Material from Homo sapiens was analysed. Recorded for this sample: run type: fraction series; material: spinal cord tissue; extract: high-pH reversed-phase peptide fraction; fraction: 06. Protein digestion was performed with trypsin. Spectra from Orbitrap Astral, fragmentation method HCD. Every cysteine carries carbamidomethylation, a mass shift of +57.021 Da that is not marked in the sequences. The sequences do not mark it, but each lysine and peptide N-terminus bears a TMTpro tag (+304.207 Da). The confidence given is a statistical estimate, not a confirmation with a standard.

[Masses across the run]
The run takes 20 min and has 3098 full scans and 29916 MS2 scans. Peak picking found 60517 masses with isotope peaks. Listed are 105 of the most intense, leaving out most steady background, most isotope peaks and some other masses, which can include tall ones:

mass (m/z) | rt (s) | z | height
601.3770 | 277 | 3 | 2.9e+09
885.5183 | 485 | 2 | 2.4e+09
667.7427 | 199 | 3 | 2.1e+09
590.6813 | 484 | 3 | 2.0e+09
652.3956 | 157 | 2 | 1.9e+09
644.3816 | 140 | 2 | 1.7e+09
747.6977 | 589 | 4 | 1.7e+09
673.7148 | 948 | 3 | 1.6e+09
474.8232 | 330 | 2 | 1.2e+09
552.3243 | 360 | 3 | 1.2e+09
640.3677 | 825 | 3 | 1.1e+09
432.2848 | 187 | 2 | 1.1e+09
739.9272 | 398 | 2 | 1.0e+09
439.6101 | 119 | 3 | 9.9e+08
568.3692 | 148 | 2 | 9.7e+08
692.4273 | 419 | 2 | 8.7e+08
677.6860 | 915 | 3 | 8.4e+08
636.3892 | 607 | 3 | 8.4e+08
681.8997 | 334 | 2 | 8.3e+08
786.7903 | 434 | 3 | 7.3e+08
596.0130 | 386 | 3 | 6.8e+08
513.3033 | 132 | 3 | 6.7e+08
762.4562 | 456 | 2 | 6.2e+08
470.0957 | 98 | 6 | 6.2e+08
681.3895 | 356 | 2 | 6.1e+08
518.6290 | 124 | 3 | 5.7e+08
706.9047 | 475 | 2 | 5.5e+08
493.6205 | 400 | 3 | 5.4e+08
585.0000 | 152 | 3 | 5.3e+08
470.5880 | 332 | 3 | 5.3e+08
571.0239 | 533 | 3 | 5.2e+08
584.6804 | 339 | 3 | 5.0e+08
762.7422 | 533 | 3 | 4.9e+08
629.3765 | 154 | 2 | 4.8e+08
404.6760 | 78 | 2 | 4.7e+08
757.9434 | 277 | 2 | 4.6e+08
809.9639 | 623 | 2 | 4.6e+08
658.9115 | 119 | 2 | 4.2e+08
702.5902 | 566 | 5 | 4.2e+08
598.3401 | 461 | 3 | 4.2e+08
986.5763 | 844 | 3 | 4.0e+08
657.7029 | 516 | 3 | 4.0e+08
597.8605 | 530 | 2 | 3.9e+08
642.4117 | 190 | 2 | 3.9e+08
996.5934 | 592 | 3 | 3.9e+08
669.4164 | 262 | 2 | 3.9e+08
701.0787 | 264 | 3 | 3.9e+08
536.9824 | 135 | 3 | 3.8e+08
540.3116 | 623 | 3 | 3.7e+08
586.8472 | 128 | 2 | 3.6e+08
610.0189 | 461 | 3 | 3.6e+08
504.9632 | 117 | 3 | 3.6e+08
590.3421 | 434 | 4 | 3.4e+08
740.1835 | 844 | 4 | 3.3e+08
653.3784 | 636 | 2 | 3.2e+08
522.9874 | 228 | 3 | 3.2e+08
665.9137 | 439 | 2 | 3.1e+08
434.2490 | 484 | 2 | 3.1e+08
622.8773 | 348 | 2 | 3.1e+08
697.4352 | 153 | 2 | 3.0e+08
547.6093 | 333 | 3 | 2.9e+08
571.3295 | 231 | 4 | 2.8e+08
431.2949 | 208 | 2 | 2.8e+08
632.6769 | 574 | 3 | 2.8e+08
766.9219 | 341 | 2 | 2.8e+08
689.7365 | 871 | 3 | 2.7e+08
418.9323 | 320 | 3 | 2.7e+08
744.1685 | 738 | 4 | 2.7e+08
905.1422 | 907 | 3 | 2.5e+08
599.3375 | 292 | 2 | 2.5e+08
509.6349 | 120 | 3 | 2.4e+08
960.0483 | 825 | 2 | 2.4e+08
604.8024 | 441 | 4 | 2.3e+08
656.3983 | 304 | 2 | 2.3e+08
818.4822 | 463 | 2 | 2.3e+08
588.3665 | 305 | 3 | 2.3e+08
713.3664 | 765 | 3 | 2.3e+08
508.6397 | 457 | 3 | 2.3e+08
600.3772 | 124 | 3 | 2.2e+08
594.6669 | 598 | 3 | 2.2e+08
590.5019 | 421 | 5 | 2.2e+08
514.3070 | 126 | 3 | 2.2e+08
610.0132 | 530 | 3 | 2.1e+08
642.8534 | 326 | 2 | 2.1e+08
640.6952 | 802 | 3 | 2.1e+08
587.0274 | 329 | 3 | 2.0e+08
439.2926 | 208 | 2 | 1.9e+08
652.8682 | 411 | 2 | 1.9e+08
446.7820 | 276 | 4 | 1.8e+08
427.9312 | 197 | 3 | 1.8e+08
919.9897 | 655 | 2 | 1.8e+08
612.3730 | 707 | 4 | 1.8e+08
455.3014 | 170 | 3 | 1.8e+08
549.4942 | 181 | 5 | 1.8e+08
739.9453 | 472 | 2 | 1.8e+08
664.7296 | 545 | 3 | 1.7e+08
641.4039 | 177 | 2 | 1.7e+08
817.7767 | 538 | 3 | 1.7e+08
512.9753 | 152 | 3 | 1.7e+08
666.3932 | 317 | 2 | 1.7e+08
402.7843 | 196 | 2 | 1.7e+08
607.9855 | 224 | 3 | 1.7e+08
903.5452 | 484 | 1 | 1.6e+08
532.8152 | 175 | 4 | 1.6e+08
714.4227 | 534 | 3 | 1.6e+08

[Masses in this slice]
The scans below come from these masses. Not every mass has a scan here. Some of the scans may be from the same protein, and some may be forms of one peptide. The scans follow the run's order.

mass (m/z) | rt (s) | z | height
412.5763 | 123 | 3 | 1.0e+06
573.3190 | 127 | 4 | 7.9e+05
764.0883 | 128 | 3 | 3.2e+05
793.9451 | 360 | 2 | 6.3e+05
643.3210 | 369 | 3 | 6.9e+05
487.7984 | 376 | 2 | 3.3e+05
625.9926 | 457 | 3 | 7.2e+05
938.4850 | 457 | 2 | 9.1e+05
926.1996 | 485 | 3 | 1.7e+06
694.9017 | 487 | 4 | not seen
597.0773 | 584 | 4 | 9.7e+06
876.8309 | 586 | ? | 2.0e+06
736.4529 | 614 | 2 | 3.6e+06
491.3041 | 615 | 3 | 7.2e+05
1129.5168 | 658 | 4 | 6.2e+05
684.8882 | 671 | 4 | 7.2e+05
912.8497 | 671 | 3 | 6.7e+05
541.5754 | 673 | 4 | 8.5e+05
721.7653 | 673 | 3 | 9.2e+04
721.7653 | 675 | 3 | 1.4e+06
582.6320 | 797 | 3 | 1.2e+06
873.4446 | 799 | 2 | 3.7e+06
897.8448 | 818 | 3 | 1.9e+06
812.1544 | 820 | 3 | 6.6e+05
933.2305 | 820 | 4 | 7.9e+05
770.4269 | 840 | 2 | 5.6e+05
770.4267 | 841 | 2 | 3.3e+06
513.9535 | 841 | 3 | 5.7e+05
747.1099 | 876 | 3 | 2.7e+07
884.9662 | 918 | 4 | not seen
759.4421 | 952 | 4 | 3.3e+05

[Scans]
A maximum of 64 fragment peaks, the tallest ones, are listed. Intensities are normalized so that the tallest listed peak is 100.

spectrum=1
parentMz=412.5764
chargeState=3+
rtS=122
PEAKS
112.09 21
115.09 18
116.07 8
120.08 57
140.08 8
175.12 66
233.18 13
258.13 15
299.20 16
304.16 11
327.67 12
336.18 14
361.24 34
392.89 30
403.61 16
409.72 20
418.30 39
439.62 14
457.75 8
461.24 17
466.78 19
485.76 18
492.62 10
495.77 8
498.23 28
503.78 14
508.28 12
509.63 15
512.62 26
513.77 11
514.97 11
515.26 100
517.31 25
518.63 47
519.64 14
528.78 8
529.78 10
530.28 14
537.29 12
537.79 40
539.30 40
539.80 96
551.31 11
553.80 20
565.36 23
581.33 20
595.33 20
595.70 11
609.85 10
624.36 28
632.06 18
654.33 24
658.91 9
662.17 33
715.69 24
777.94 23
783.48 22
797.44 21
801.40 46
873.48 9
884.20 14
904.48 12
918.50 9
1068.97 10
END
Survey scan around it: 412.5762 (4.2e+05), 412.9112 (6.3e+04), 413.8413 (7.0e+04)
What each peak is: 112.09 -> immonium R-NH3; 120.08 -> immonium F; 175.12 -> y1; 258.13 -> y4++; 304.16 -> y2; 327.67 -> y5-NH3++; 336.18 -> y5++; 361.24 -> b3++; 409.72 -> y6++; 418.30 -> b1; 466.78 -> b5++; 498.23 -> y4-NH3; 515.26 -> y4; 565.36 -> b2; 654.33 -> y5-NH3; 801.40 -> y6-NH3
Candidates:
#1 LFRPNER, 0.95
Source protein: Neutrophil cytosol factor 2 (NCF2, P19878)

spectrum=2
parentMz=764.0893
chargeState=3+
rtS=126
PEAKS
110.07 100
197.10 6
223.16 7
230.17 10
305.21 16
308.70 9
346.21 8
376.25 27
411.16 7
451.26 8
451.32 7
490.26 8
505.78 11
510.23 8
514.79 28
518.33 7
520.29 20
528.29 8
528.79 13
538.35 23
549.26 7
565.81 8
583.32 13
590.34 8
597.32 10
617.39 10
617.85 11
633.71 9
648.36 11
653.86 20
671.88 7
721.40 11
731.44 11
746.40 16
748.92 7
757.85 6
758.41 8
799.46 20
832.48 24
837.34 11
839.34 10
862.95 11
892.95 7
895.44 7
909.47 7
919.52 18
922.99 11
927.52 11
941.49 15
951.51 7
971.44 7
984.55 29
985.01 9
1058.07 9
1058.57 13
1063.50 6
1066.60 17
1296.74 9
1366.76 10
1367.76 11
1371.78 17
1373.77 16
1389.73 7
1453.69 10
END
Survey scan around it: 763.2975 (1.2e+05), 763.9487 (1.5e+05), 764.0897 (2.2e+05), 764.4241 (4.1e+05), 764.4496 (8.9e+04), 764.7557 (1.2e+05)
What each peak is: 110.07 -> immonium H; 305.21 -> intact tag; 376.25 -> b1; 451.32 -> y1; 520.29 -> b8-NH3++; 528.79 -> b8++; 538.35 -> y2; 597.32 -> b9++; 617.39 -> b3; 617.85 -> y8++; 653.86 -> b10++; 731.44 -> b5; 746.40 -> b12++; 758.41 -> p-NH3+++; 799.46 -> y4; 832.48 -> b6; 892.95 -> y14-NH3++; 919.52 -> b7; 927.52 -> y5; 984.55 -> y6
Candidates:
#1 AIQGGTSHHLGQNFSK, 0.99
Source protein: Bifunctional glutamate/proline--tRNA ligase (EPRS1, P07814)

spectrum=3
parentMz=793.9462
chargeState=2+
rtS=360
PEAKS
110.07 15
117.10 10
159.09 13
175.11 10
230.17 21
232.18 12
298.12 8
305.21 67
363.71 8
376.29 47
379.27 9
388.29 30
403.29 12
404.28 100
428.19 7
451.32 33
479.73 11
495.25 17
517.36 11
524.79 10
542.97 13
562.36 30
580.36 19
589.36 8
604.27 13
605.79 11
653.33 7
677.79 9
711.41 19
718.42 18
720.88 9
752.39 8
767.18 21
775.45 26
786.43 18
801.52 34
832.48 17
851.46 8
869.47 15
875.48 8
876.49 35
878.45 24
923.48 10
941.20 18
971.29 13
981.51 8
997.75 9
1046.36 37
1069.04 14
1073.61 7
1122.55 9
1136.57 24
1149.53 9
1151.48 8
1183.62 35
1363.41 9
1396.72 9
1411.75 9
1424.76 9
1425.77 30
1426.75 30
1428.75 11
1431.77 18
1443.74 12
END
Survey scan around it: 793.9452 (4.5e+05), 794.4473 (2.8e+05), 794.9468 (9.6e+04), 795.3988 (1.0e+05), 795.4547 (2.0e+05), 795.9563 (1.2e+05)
What each peak is: 305.21 -> intact tag; 376.29 -> a1; 404.28 -> b1; 451.32 -> y1; 562.36 -> a2; 580.36 -> y2; 711.41 -> y3; 718.42 -> b3; 775.45 -> b4; 851.46 -> y5-H2O; 869.47 -> y5; 876.49 -> b5; 1136.57 -> b7; 1183.62 -> y7
Candidates:
#1 VWQGTMEK, 0.80
#2 none of these, 0.20
Source protein: Inositol-trisphosphate 3-kinase B (ITPKB, P27987), if the peptide is right

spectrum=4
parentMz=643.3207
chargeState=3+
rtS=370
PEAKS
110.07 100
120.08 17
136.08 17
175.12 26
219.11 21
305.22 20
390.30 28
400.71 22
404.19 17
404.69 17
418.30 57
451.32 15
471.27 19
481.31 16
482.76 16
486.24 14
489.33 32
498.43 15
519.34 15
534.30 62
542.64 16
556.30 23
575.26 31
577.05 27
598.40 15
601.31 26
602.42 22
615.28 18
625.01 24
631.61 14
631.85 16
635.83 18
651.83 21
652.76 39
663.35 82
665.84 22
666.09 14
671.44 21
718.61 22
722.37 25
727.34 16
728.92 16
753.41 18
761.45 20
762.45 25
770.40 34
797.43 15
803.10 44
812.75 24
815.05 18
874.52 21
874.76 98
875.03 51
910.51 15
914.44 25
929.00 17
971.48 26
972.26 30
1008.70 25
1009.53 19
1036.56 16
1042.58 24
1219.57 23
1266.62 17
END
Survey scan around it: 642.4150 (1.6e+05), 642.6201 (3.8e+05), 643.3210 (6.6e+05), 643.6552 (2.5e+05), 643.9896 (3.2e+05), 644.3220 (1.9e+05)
What each peak is: 110.07 -> immonium H; 136.08 -> immonium Y; 175.12 -> y1; 390.30 -> a1; 418.30 -> b1; 489.33 -> b2; 534.30 -> y4-CH4SO; 601.31 -> b8++; 602.42 -> b3; 663.35 -> y5-CH4SO; 722.37 -> b10++; 727.34 -> y5; 762.45 -> b4; 914.44 -> y7-CH4SO
Candidates:
#1 LALCMGNHELYM(+15.99)R, 0.99
Source protein: Radixin (RDX, P35241) (or a close relative)

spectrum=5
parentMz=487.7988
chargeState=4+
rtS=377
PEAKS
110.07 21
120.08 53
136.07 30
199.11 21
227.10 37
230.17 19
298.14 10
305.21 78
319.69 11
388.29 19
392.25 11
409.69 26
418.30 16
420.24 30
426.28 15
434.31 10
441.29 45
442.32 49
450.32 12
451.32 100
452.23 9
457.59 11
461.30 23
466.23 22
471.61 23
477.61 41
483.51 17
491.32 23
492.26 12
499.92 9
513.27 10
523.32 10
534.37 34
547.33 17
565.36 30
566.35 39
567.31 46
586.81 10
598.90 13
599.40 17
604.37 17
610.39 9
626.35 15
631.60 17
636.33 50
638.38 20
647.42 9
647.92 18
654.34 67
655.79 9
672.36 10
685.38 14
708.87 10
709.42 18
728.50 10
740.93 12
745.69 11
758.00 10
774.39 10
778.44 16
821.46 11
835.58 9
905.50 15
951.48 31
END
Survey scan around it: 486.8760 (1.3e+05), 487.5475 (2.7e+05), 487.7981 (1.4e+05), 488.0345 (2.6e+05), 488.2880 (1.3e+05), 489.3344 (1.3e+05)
What each peak is: 120.08 -> immonium F; 298.14 -> int PEA; 305.21 -> intact tag; 392.25 -> a1; 420.24 -> b1; 442.32 -> y2++; 451.32 -> y1; 534.37 -> y4++; 567.31 -> b2; 598.90 -> y5++; 599.40 -> y5++ iso1; 626.35 -> a3; 636.33 -> b3-H2O; 647.42 -> y6++; 647.92 -> y6++ iso1; 654.34 -> b3; 951.48 -> b6
Candidates:
#1 DFSPEALKK via the M+1 peak, 0.99
Source protein: Eukaryotic translation initiation factor 3 subunit H (EIF3H, O15372)

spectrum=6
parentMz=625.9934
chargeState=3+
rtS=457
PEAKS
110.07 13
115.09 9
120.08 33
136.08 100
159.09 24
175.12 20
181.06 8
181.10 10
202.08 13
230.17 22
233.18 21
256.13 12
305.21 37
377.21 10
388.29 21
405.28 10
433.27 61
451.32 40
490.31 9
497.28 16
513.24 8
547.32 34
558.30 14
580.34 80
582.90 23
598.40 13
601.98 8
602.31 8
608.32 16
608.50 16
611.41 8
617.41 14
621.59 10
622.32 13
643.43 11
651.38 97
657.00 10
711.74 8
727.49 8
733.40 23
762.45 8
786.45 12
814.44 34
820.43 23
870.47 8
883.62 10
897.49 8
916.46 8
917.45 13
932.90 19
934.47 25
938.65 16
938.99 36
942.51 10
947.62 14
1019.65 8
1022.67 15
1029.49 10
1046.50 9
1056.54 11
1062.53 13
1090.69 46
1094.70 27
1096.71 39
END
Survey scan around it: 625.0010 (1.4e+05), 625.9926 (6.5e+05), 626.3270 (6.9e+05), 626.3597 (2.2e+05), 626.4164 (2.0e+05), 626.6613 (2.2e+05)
What each peak is: 120.08 -> immonium F; 136.08 -> immonium Y; 159.09 -> immonium W; 175.12 -> y1; 202.08 -> int NS; 305.21 -> intact tag; 377.21 -> y3; 405.28 -> a1; 433.27 -> b1; 547.32 -> y5; 580.34 -> b2; 651.38 -> b3; 733.40 -> y6; 786.45 -> a4; 814.44 -> b4; 820.43 -> y7; 916.46 -> y8-H2O; 917.45 -> y8-NH3; 934.47 -> y8; 942.51 -> b5; 1056.54 -> b6; 1062.53 -> y9
Candidates:
#1 QFAYQNSWGLTTR, 0.99
Source protein: Bifunctional glutamate/proline--tRNA ligase (EPRS1, P07814)

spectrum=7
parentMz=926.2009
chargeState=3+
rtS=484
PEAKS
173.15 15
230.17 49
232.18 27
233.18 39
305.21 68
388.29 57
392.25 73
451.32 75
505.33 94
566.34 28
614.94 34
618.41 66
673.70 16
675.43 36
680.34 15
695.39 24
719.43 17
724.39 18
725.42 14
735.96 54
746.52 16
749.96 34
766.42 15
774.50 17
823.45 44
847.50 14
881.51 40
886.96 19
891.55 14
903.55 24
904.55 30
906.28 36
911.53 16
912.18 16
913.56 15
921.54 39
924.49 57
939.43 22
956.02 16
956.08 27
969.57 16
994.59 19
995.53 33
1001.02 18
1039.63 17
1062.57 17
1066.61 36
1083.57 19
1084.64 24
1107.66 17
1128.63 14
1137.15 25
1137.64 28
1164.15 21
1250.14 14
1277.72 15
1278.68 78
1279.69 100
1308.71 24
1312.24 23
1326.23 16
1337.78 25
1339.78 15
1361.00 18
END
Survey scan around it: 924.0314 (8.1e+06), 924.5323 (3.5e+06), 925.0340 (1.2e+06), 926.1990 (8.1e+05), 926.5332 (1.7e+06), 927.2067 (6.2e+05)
What each peak is: 305.21 -> intact tag; 392.25 -> b1; 451.32 -> y1; 505.33 -> b2; 566.34 -> y2; 618.41 -> b3; 675.43 -> b4; 695.39 -> y3; 725.42 -> int EYK; 749.96 -> b8++; 766.42 -> y4; 774.50 -> b5; 823.45 -> y5; 903.55 -> b6; 924.49 -> y6; 995.53 -> y7; 1066.61 -> b7; 1278.68 -> y10; 1279.69 -> y10 iso1
Candidates:
#1 SLIGVEYKPVSATGAEDK, 0.99
Source protein: Bifunctional glutamate/proline--tRNA ligase (EPRS1, P07814)

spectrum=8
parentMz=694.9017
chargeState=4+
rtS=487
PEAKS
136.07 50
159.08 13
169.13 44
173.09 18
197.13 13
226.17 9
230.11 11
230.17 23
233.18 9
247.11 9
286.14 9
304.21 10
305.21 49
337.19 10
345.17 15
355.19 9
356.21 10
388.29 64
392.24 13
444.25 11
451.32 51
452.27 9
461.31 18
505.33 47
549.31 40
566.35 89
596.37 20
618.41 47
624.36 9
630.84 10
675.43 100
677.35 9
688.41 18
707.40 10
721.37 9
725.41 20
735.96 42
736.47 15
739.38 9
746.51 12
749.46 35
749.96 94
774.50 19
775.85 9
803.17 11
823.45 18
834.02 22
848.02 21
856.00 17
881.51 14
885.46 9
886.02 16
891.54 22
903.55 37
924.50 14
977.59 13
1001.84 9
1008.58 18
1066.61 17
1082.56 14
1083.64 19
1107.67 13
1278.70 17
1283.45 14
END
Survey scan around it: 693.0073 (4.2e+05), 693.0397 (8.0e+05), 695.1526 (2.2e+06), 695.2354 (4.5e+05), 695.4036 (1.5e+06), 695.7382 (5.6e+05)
Same neutral mass as scan 7, in a different charge state and at about the same time. Shared peaks include scan 7's b6, b7, b8++, y1, y2, y5, y6 and y10.
What each peak is: 136.07 -> immonium Y; 159.08 -> int SA; 169.13 -> int PV-CO; 173.09 -> int AT; 197.13 -> int PV; 226.17 -> y1++; 230.11 -> int ATG; 305.21 -> intact tag; 355.19 -> int PVSA; 392.24 -> b1; 451.32 -> y1; 505.33 -> b2; 566.35 -> y2; 596.37 -> int YK; 618.41 -> b3; 630.84 -> y10-H2O++; 675.43 -> b4; 707.40 -> int EYK-H2O; 725.41 -> int EYK; 746.51 -> a5; 749.96 -> b8++; 774.50 -> b5; 823.45 -> y5; 848.02 -> b10++; 856.00 -> y11++; 891.54 -> b11++; 903.55 -> b6; 924.50 -> y6; 977.59 -> b13++; 1066.61 -> b7; 1082.56 -> y8; 1278.70 -> y10
Candidates:
#1 SLIGVEYKPVSATGAEDK, 0.99
Source protein: Bifunctional glutamate/proline--tRNA ligase (EPRS1, P07814)

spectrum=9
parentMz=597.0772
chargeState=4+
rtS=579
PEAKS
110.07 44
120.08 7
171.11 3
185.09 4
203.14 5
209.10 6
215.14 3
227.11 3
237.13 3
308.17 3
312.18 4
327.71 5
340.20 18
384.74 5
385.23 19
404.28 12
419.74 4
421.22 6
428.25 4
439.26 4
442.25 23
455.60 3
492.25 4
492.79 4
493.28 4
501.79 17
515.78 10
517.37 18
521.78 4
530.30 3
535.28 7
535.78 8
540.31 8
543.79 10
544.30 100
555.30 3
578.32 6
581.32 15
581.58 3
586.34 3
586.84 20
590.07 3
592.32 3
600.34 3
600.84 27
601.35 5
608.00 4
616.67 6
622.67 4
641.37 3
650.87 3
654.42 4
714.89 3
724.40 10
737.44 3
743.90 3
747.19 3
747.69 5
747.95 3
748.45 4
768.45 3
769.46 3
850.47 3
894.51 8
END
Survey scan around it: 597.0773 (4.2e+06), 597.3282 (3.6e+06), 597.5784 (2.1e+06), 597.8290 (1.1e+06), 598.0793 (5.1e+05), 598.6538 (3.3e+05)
What each peak is: none
Candidates: unassigned

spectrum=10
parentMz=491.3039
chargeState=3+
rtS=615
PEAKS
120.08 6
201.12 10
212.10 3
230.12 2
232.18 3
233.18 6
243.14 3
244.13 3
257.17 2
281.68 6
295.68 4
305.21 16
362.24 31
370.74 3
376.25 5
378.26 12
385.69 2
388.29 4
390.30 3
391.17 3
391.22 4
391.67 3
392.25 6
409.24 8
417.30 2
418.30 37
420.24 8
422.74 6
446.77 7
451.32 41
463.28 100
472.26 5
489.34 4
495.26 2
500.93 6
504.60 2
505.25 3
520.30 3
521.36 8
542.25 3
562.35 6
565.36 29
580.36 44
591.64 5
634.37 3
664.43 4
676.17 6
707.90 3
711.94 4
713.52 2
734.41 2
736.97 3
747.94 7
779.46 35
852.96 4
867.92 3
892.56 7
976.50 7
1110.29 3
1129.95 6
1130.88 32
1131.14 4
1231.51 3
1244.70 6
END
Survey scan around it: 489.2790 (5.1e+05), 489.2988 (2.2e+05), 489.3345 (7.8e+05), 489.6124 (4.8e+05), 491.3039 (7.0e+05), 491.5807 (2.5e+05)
What each peak is: 120.08 -> immonium F; 281.68 -> y2-H2O++; 305.21 -> intact tag; 390.30 -> a1; 418.30 -> b1; 451.32 -> y1; 562.35 -> y2-H2O; 565.36 -> b2; 580.36 -> y2; 664.43 -> b3; 779.46 -> b4; 892.56 -> b5
Candidates:
#1 IFVDIEK, 0.99
Source protein: Glycogen phosphorylase, liver form (PYGL, P06737)

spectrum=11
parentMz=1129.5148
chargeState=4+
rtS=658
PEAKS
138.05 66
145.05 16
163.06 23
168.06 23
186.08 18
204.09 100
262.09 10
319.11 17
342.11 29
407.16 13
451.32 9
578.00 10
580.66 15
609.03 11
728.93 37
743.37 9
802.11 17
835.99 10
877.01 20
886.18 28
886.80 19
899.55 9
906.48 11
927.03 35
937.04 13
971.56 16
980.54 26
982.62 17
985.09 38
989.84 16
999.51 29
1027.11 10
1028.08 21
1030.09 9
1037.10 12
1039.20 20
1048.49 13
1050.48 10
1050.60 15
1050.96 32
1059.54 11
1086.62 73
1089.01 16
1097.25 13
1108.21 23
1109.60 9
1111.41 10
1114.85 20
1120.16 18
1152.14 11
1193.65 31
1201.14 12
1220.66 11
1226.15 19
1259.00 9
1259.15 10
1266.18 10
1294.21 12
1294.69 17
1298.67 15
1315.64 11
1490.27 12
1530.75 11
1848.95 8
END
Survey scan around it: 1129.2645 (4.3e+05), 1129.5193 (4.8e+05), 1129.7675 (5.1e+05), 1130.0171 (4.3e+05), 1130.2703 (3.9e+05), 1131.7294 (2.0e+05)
What each peak is: 138.05 -> ox HexNAc fragment; 168.06 -> ox HexNAc-2H2O; 186.08 -> ox HexNAc-H2O; 204.09 -> ox HexNAc; 319.11 -> int GTC; 342.11 -> y2; 728.93 -> b8++; 886.18 -> Y3++++; 927.03 -> b12-NH3++; 982.62 -> b4; 985.09 -> b13++; 1050.60 -> b14++; 1059.54 -> Y1+++; 1193.65 -> b17-NH3++; 1266.18 -> b19++
Candidates:
#1 STGKPTLYNVSLVMSDTAGTCY, glycosylated (about 1541 Da of glycan, composition uncertain), taking the precursor as the M+1 isotope peak, 0.90
Source protein: Immunoglobulin mu heavy chain (P0DOX6)

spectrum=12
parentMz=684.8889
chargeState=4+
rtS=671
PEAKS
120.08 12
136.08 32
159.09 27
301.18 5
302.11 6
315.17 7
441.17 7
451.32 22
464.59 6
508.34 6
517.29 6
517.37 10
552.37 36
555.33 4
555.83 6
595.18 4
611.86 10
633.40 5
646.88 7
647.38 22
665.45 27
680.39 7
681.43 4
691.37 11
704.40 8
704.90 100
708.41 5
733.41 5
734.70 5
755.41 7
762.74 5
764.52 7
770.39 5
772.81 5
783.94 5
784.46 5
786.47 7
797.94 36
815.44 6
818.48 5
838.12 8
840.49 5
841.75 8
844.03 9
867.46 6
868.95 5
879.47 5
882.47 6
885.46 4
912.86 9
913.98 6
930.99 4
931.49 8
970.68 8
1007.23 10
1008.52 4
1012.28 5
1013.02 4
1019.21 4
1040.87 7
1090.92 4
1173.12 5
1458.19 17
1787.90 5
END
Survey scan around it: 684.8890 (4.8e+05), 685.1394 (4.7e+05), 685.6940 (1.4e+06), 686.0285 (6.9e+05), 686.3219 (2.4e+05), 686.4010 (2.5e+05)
What each peak is: 136.08 -> immonium Y; 159.09 -> immonium W; 302.11 -> int DW; 315.17 -> int SQV; 451.32 -> y1; 552.37 -> y2; 555.33 -> b4++; 611.86 -> b5++; 647.38 -> b6++; 665.45 -> y3; 680.39 -> p-H2O++++; 704.90 -> b7++; 764.52 -> y4; 797.94 -> b8++; 879.47 -> b9++; 913.98 -> b10-H2O++
Candidates:
#1 KEENLADWYSQVITK, 0.99
Source protein: Bifunctional glutamate/proline--tRNA ligase (EPRS1, P07814)

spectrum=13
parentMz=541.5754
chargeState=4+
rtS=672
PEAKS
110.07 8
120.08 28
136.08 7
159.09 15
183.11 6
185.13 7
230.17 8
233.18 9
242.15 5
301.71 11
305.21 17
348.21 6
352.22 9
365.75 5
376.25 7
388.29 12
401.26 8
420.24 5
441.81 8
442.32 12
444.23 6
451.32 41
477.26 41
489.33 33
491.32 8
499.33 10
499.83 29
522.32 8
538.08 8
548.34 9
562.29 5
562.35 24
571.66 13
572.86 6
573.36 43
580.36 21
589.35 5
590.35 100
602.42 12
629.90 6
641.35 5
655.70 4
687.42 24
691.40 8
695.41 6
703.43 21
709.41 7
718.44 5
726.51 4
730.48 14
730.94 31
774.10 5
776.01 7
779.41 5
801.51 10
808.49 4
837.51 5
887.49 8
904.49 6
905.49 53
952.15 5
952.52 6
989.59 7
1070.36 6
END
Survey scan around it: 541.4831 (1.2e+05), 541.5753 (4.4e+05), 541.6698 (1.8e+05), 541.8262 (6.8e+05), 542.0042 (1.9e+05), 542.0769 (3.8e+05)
What each peak is: 120.08 -> immonium F; 305.21 -> intact tag; 420.24 -> b1; 451.32 -> y1; 477.26 -> b2; 491.32 -> y3-NH3++; 499.83 -> y3++; 548.34 -> int DK; 562.35 -> a3; 573.36 -> y4++; 590.35 -> b3; 629.90 -> y5++; 687.42 -> y6++; 703.43 -> b4; 730.94 -> y7++; 808.49 -> int IFDK; 905.49 -> b6
Candidates:
#1 DGIISDIFDKK, 0.99
Source protein: Interferon-induced, double-stranded RNA-activated protein kinase (EIF2AK2, P19525)

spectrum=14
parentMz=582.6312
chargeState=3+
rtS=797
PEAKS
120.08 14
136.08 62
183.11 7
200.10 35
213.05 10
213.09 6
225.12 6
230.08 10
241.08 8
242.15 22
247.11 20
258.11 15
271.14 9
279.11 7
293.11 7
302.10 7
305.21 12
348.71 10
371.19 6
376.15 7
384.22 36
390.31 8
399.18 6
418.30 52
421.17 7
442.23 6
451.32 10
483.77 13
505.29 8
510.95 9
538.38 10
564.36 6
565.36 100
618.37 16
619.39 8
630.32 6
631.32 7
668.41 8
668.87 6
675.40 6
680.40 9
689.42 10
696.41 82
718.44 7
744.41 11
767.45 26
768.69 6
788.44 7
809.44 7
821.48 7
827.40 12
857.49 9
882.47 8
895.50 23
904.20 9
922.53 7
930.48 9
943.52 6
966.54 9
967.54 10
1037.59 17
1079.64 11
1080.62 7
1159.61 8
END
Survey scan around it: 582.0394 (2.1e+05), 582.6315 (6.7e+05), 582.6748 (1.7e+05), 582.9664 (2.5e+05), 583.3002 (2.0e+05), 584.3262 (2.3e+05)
What each peak is: 120.08 -> immonium F; 136.08 -> immonium Y; 200.10 -> int AQ; 230.08 -> y2-NH3; 242.15 -> int LQ; 247.11 -> y2; 258.11 -> int QE; 271.14 -> int AQA; 279.11 -> int FM; 293.11 -> int EY; 305.21 -> intact tag; 371.19 -> int LQE; 384.22 -> int AQAL; 390.31 -> a1; 418.30 -> b1; 421.17 -> int QEY; 442.23 -> int ALQE; 565.36 -> b2; 668.41 -> a3; 696.41 -> b3; 767.45 -> b4; 895.50 -> b5; 966.54 -> b6; 967.54 -> b6 iso1; 1079.64 -> b7
Candidates:
#1 LFMAQALQEYNN, 0.99
Source protein: Eukaryotic translation initiation factor 3 subunit H (EIF3H, O15372)

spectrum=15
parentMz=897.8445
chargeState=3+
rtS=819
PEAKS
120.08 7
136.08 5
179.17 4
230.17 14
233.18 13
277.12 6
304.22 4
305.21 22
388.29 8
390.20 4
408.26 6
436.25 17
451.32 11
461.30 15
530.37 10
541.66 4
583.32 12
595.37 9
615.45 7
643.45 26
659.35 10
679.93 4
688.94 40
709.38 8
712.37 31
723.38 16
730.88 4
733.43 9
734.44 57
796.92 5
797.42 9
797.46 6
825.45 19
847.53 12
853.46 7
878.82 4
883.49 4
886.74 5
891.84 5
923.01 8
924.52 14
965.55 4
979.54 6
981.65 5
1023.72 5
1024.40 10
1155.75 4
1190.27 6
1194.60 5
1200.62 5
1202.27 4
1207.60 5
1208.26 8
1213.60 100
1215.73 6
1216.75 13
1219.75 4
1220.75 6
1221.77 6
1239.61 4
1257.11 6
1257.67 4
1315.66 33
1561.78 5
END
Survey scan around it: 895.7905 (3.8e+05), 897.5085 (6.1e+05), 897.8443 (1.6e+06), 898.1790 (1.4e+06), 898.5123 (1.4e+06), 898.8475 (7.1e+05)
What each peak is: 120.08 -> immonium F; 305.21 -> intact tag; 390.20 -> int FEI; 408.26 -> a1; 436.25 -> b1; 451.32 -> y1; 583.32 -> b2; 643.45 -> int PKI; 679.93 -> y7-H2O++; 688.94 -> y7++; 712.37 -> b3; 734.44 -> y4; 797.46 -> a4; 825.45 -> b4; 847.53 -> y5; 891.84 -> p-H2O+++; 923.01 -> b10++; 924.52 -> b5; 979.54 -> b11++; 1200.62 -> b7; 1315.66 -> b8
Candidates:
#1 MFEIVFEDPKIPGEK, 0.99
Source protein: Bifunctional glutamate/proline--tRNA ligase (EPRS1, P07814)

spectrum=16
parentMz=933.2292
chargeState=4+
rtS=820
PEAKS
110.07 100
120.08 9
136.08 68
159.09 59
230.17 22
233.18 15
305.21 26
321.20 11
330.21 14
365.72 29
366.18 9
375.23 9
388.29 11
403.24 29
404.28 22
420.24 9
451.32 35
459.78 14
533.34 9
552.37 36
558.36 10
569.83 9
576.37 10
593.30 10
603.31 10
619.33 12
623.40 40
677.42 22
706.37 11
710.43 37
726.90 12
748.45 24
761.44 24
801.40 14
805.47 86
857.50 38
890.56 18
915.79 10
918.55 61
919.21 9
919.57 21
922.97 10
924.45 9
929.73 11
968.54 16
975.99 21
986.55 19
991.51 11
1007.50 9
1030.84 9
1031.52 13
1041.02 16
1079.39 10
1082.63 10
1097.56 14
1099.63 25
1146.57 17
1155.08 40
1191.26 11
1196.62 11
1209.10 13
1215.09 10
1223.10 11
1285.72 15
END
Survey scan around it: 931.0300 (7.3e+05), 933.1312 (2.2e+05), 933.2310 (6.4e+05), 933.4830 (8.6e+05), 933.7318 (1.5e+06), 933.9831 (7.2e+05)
What each peak is: 110.07 -> immonium H; 120.08 -> immonium F; 136.08 -> immonium Y; 159.09 -> immonium W; 305.21 -> intact tag; 366.18 -> int IDH; 404.28 -> b1; 451.32 -> y1; 552.37 -> y2; 558.36 -> b3-H2O; 576.37 -> b3; 623.40 -> y3; 677.42 -> b4; 710.43 -> y4; 748.45 -> b5; 805.47 -> b6; 857.50 -> y5; 890.56 -> a7; 918.55 -> b7; 968.54 -> y6-H2O; 975.99 -> b16++; 986.55 -> y6; 1007.50 -> b24+++; 1031.52 -> b17-H2O++; 1099.63 -> y7; 1223.10 -> b20++; 1285.72 -> y8
Candidates:
#1 VATTAGLYGSNLMEHTEIDHWLEFSATK, 0.99
Source protein: Bifunctional glutamate/proline--tRNA ligase (EPRS1, P07814)

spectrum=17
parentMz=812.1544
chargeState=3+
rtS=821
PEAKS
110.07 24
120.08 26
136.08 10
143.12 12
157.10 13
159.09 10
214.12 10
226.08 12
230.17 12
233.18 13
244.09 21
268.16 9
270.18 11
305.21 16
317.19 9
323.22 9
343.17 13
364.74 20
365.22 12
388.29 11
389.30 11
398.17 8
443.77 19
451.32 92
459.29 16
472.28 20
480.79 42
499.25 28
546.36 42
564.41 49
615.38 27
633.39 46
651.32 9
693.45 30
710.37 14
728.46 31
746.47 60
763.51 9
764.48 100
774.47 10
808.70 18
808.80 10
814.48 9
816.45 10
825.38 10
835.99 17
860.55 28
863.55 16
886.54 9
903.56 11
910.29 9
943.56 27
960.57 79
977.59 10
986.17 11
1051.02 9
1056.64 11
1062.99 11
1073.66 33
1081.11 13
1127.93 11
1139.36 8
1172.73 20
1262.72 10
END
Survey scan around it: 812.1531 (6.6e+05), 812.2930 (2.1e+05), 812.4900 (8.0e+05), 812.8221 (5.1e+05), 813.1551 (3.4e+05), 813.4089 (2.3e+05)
What each peak is: 157.10 -> int VG; 214.12 -> int NV; 226.08 -> int EN-H2O; 244.09 -> int EN; 270.18 -> int GIV; 305.21 -> intact tag; 443.77 -> b5-NH3++; 451.32 -> y1; 472.28 -> b6-NH3++; 480.79 -> b6++; 546.36 -> b2; 564.41 -> y2; 615.38 -> b9++; 633.39 -> b3; 693.45 -> y3; 728.46 -> b4-H2O; 746.47 -> b4; 764.48 -> y4; 835.99 -> b13++; 863.55 -> y5; 886.54 -> b5-NH3; 903.56 -> b5; 943.56 -> b6-NH3; 960.57 -> b6; 977.59 -> y6; 1056.64 -> b7-NH3; 1073.66 -> b7; 1172.73 -> b8; 1262.72 -> y9
Candidates:
#1 QISIR(+0.98)GIVGVENVAELK, 0.90
Source protein: Glycogen phosphorylase, liver form (PYGL, P06737)

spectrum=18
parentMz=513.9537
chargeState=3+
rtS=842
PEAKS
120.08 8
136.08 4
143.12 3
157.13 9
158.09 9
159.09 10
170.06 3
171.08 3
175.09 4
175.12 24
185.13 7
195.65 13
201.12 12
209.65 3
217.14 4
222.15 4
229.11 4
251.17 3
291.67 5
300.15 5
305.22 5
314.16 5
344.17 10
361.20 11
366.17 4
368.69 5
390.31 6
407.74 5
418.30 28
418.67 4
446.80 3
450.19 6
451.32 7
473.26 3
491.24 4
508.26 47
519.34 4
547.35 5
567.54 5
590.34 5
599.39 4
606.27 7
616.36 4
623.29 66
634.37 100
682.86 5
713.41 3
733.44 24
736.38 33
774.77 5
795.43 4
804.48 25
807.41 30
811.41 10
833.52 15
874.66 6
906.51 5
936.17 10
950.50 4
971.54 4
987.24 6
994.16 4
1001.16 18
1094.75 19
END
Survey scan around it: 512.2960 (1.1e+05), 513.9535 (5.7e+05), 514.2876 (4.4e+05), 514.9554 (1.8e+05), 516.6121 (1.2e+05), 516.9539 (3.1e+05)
What each peak is: 120.08 -> immonium F; 157.13 -> int AL-CO; 158.09 -> y1-NH3; 159.09 -> immonium W; 175.12 -> y1; 185.13 -> int AL; 300.15 -> int ALD; 305.22 -> intact tag; 344.17 -> y2-NH3; 361.20 -> y2; 368.69 -> y5++; 418.30 -> b1; 491.24 -> y3-NH3; 508.26 -> y3; 519.34 -> b2; 606.27 -> y4-NH3; 616.36 -> b3-H2O; 623.29 -> y4; 634.37 -> b3; 733.44 -> b4; 736.38 -> y5; 804.48 -> b5; 807.41 -> y6
Candidates:
#1 ITDVALDFWR, 0.99
Source protein: Torsin-1A (TOR1A, O14656)

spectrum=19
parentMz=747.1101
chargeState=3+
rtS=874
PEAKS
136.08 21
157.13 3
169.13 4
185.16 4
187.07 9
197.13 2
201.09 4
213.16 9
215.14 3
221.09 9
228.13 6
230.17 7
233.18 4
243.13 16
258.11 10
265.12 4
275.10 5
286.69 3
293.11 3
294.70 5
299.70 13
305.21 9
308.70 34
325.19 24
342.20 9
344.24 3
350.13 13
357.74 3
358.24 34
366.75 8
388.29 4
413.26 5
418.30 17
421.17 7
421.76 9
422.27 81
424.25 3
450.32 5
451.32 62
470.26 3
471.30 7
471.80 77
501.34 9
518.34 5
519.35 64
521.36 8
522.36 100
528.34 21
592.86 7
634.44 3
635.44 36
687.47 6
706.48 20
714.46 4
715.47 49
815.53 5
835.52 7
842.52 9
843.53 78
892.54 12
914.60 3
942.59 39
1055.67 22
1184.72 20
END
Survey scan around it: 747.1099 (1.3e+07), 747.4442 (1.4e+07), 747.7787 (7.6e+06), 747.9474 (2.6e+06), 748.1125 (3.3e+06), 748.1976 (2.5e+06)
What each peak is: 136.08 -> immonium Y; 169.13 -> int PV-CO; 185.16 -> int VL-CO; 187.07 -> int GE; 197.13 -> int PV; 201.09 -> int EA; 213.16 -> int VL; 215.14 -> int LE-CO; 221.09 -> int YG; 228.13 -> int VQ; 243.13 -> int LE; 258.11 -> int GEA; 265.12 -> int EY-CO; 275.10 -> int EY-H2O; 293.11 -> int EY; 305.21 -> intact tag; 325.19 -> int PVQ; 342.20 -> int VLE; 350.13 -> int EYG; 418.30 -> b1; 421.17 -> int YGEA; 424.25 -> int PVQV; 451.32 -> y1; 470.26 -> int QVLE; 501.34 -> b2-H2O; 519.35 -> b2; 522.36 -> y2; 635.44 -> y3; 687.47 -> a4; 706.48 -> y4; 715.47 -> b4; 815.53 -> a5; 835.52 -> y5; 843.53 -> b5; 892.54 -> y6; 914.60 -> a6; 942.59 -> b6; 1055.67 -> b7; 1184.72 -> b8
Candidates:
#1 LTPVQVLEYGEAIAK, 0.99
Source protein: Sorbin and SH3 domain-containing protein 1 (SORBS1, Q9BX66)

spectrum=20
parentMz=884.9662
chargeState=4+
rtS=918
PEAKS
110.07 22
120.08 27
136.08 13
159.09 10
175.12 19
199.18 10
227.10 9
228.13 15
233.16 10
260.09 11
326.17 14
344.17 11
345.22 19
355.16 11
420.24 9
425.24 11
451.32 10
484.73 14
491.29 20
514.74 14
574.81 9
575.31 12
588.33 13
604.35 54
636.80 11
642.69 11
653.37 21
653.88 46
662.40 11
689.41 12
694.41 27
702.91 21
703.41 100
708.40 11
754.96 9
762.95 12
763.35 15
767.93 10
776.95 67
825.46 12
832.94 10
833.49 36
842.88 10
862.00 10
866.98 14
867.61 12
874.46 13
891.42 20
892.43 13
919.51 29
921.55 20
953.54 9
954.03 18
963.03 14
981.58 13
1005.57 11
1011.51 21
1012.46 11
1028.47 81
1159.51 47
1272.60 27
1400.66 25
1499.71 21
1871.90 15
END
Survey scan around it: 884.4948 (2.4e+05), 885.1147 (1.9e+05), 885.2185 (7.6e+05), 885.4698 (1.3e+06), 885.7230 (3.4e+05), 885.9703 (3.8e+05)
What each peak is: 110.07 -> immonium H; 120.08 -> immonium F; 159.09 -> immonium W; 175.12 -> y1; 227.10 -> int EP; 228.13 -> int VQ; 260.09 -> int GDS; 326.17 -> int PEV; 344.17 -> y2-NH3; 420.24 -> b1; 491.29 -> b3++; 514.74 -> y7++; 604.35 -> b5++; 636.80 -> y9++; 653.88 -> b6++; 694.41 -> b7-H2O++; 703.41 -> b7++; 763.35 -> y5; 767.93 -> b8-H2O++; 776.95 -> b8++; 833.49 -> b9++; 862.00 -> b10++; 891.42 -> y6; 919.51 -> b11++; 954.03 -> b12-H2O++; 963.03 -> b12++; 981.58 -> b3; 1028.47 -> y7; 1159.51 -> y8; 1272.60 -> y9; 1400.66 -> y10; 1499.71 -> y11; 1871.90 -> y15
Candidates:
#1 DKEPEVVFIGDSLVQLMHQCEIWR, 0.99
Source protein: Platelet-activating factor acetylhydrolase IB subunit alpha1 (PAFAH1B3, Q15102)

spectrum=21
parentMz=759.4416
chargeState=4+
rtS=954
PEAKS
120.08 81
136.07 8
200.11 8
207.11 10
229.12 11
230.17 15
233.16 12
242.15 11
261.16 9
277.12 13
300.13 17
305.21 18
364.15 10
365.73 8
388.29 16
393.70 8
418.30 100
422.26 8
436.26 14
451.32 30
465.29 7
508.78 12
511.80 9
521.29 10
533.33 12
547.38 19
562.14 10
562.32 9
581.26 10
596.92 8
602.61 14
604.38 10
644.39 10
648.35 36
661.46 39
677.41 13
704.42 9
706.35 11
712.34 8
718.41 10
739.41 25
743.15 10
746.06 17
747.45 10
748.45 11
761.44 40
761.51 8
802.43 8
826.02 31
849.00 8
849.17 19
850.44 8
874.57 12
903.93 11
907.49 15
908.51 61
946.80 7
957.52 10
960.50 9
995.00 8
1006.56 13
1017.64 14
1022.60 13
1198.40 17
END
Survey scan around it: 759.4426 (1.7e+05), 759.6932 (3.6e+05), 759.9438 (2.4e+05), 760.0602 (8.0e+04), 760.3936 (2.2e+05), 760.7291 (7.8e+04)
What each peak is: 120.08 -> immonium F; 229.12 -> int DL; 277.12 -> int FE; 305.21 -> intact tag; 364.15 -> int ESF; 418.30 -> b1; 451.32 -> y1; 533.33 -> b2; 547.38 -> y4++; 596.92 -> y5++; 648.35 -> b3; 661.46 -> y3; 748.45 -> int TDVK; 761.44 -> b4; 826.02 -> y9++; 908.51 -> b5
Candidates:
#1 LDDLFLESFEITDVKPLK, 0.99
Source protein: RNA-binding protein PNO1 (PNO1, Q9NRX1)

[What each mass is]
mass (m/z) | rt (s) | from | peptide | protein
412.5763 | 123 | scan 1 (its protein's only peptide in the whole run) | LFRPNER | NCF2 (rests on one peptide)
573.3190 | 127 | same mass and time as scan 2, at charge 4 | AIQGGTSHHLGQNFSK | EPRS1
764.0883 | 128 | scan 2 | AIQGGTSHHLGQNFSK | EPRS1
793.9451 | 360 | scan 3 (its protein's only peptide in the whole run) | VWQGTMEK (uncertain) | ITPKB, if the peptide is right (rests on one peptide)
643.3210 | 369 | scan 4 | LALCMGNHELYM(+15.99)R | RDX (or a close relative)
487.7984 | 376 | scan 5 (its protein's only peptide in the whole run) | DFSPEALKK via the M+1 peak | EIF3H (rests on one peptide)
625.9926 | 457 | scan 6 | QFAYQNSWGLTTR | EPRS1
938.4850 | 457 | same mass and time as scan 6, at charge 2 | QFAYQNSWGLTTR | EPRS1
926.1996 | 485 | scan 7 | SLIGVEYKPVSATGAEDK | EPRS1
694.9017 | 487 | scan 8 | SLIGVEYKPVSATGAEDK | EPRS1
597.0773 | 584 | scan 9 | unassigned | -
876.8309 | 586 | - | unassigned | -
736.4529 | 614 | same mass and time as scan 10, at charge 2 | IFVDIEK | PYGL
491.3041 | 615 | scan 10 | IFVDIEK | PYGL
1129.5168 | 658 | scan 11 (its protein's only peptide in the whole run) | STGKPTLYNVSLVMSDTAGTCY, glycosylated (about 1541 Da of glycan, composition uncertain), taking the precursor as the M+1 isotope peak | Immunoglobulin mu heavy chain (P0DOX6) (rests on one peptide)
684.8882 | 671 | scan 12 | KEENLADWYSQVITK | EPRS1
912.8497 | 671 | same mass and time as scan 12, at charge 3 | KEENLADWYSQVITK | EPRS1
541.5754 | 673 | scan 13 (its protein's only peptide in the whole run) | DGIISDIFDKK | EIF2AK2 (rests on one peptide)
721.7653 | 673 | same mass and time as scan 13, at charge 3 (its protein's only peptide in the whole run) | DGIISDIFDKK | EIF2AK2 (rests on one peptide)
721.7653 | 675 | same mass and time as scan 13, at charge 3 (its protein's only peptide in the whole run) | DGIISDIFDKK | EIF2AK2 (rests on one peptide)
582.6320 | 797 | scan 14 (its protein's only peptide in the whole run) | LFMAQALQEYNN | EIF3H (rests on one peptide)
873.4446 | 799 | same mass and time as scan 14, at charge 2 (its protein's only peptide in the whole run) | LFMAQALQEYNN | EIF3H (rests on one peptide)
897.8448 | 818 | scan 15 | MFEIVFEDPKIPGEK | EPRS1
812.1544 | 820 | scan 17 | QISIR(+0.98)GIVGVENVAELK | PYGL
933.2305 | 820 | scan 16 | VATTAGLYGSNLMEHTEIDHWLEFSATK | EPRS1
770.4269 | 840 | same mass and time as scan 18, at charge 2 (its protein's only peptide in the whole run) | ITDVALDFWR | TOR1A (rests on one peptide)
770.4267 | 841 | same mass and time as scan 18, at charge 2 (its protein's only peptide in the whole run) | ITDVALDFWR | TOR1A (rests on one peptide)
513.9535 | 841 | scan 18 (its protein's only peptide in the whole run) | ITDVALDFWR | TOR1A (rests on one peptide)
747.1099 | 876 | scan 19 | LTPVQVLEYGEAIAK | SORBS1
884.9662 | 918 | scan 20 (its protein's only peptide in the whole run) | DKEPEVVFIGDSLVQLMHQCEIWR | PAFAH1B3 (rests on one peptide)
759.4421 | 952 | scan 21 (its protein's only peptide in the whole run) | LDDLFLESFEITDVKPLK | PNO1 (rests on one peptide)

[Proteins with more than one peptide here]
- Scans 2, 6, 7, 8, 12, 15 and 16: 6 peptides of Bifunctional glutamate/proline--tRNA ligase (EPRS1, P07814). These scans cover residues 61-88, 944-961, 1020-1034 and 1235-1278 of its 1512 residues.
- Scans 5 and 14: 2 peptides of Eukaryotic translation initiation factor 3 subunit H (EIF3H, O15372). These scans cover residues 181-189 and 341-352 of its 352 residues.
- Scans 10 and 17: 2 peptides of Glycogen phosphorylase, liver form (PYGL, P06737). These scans cover residues 13-29 and 353-359 of its 847 residues.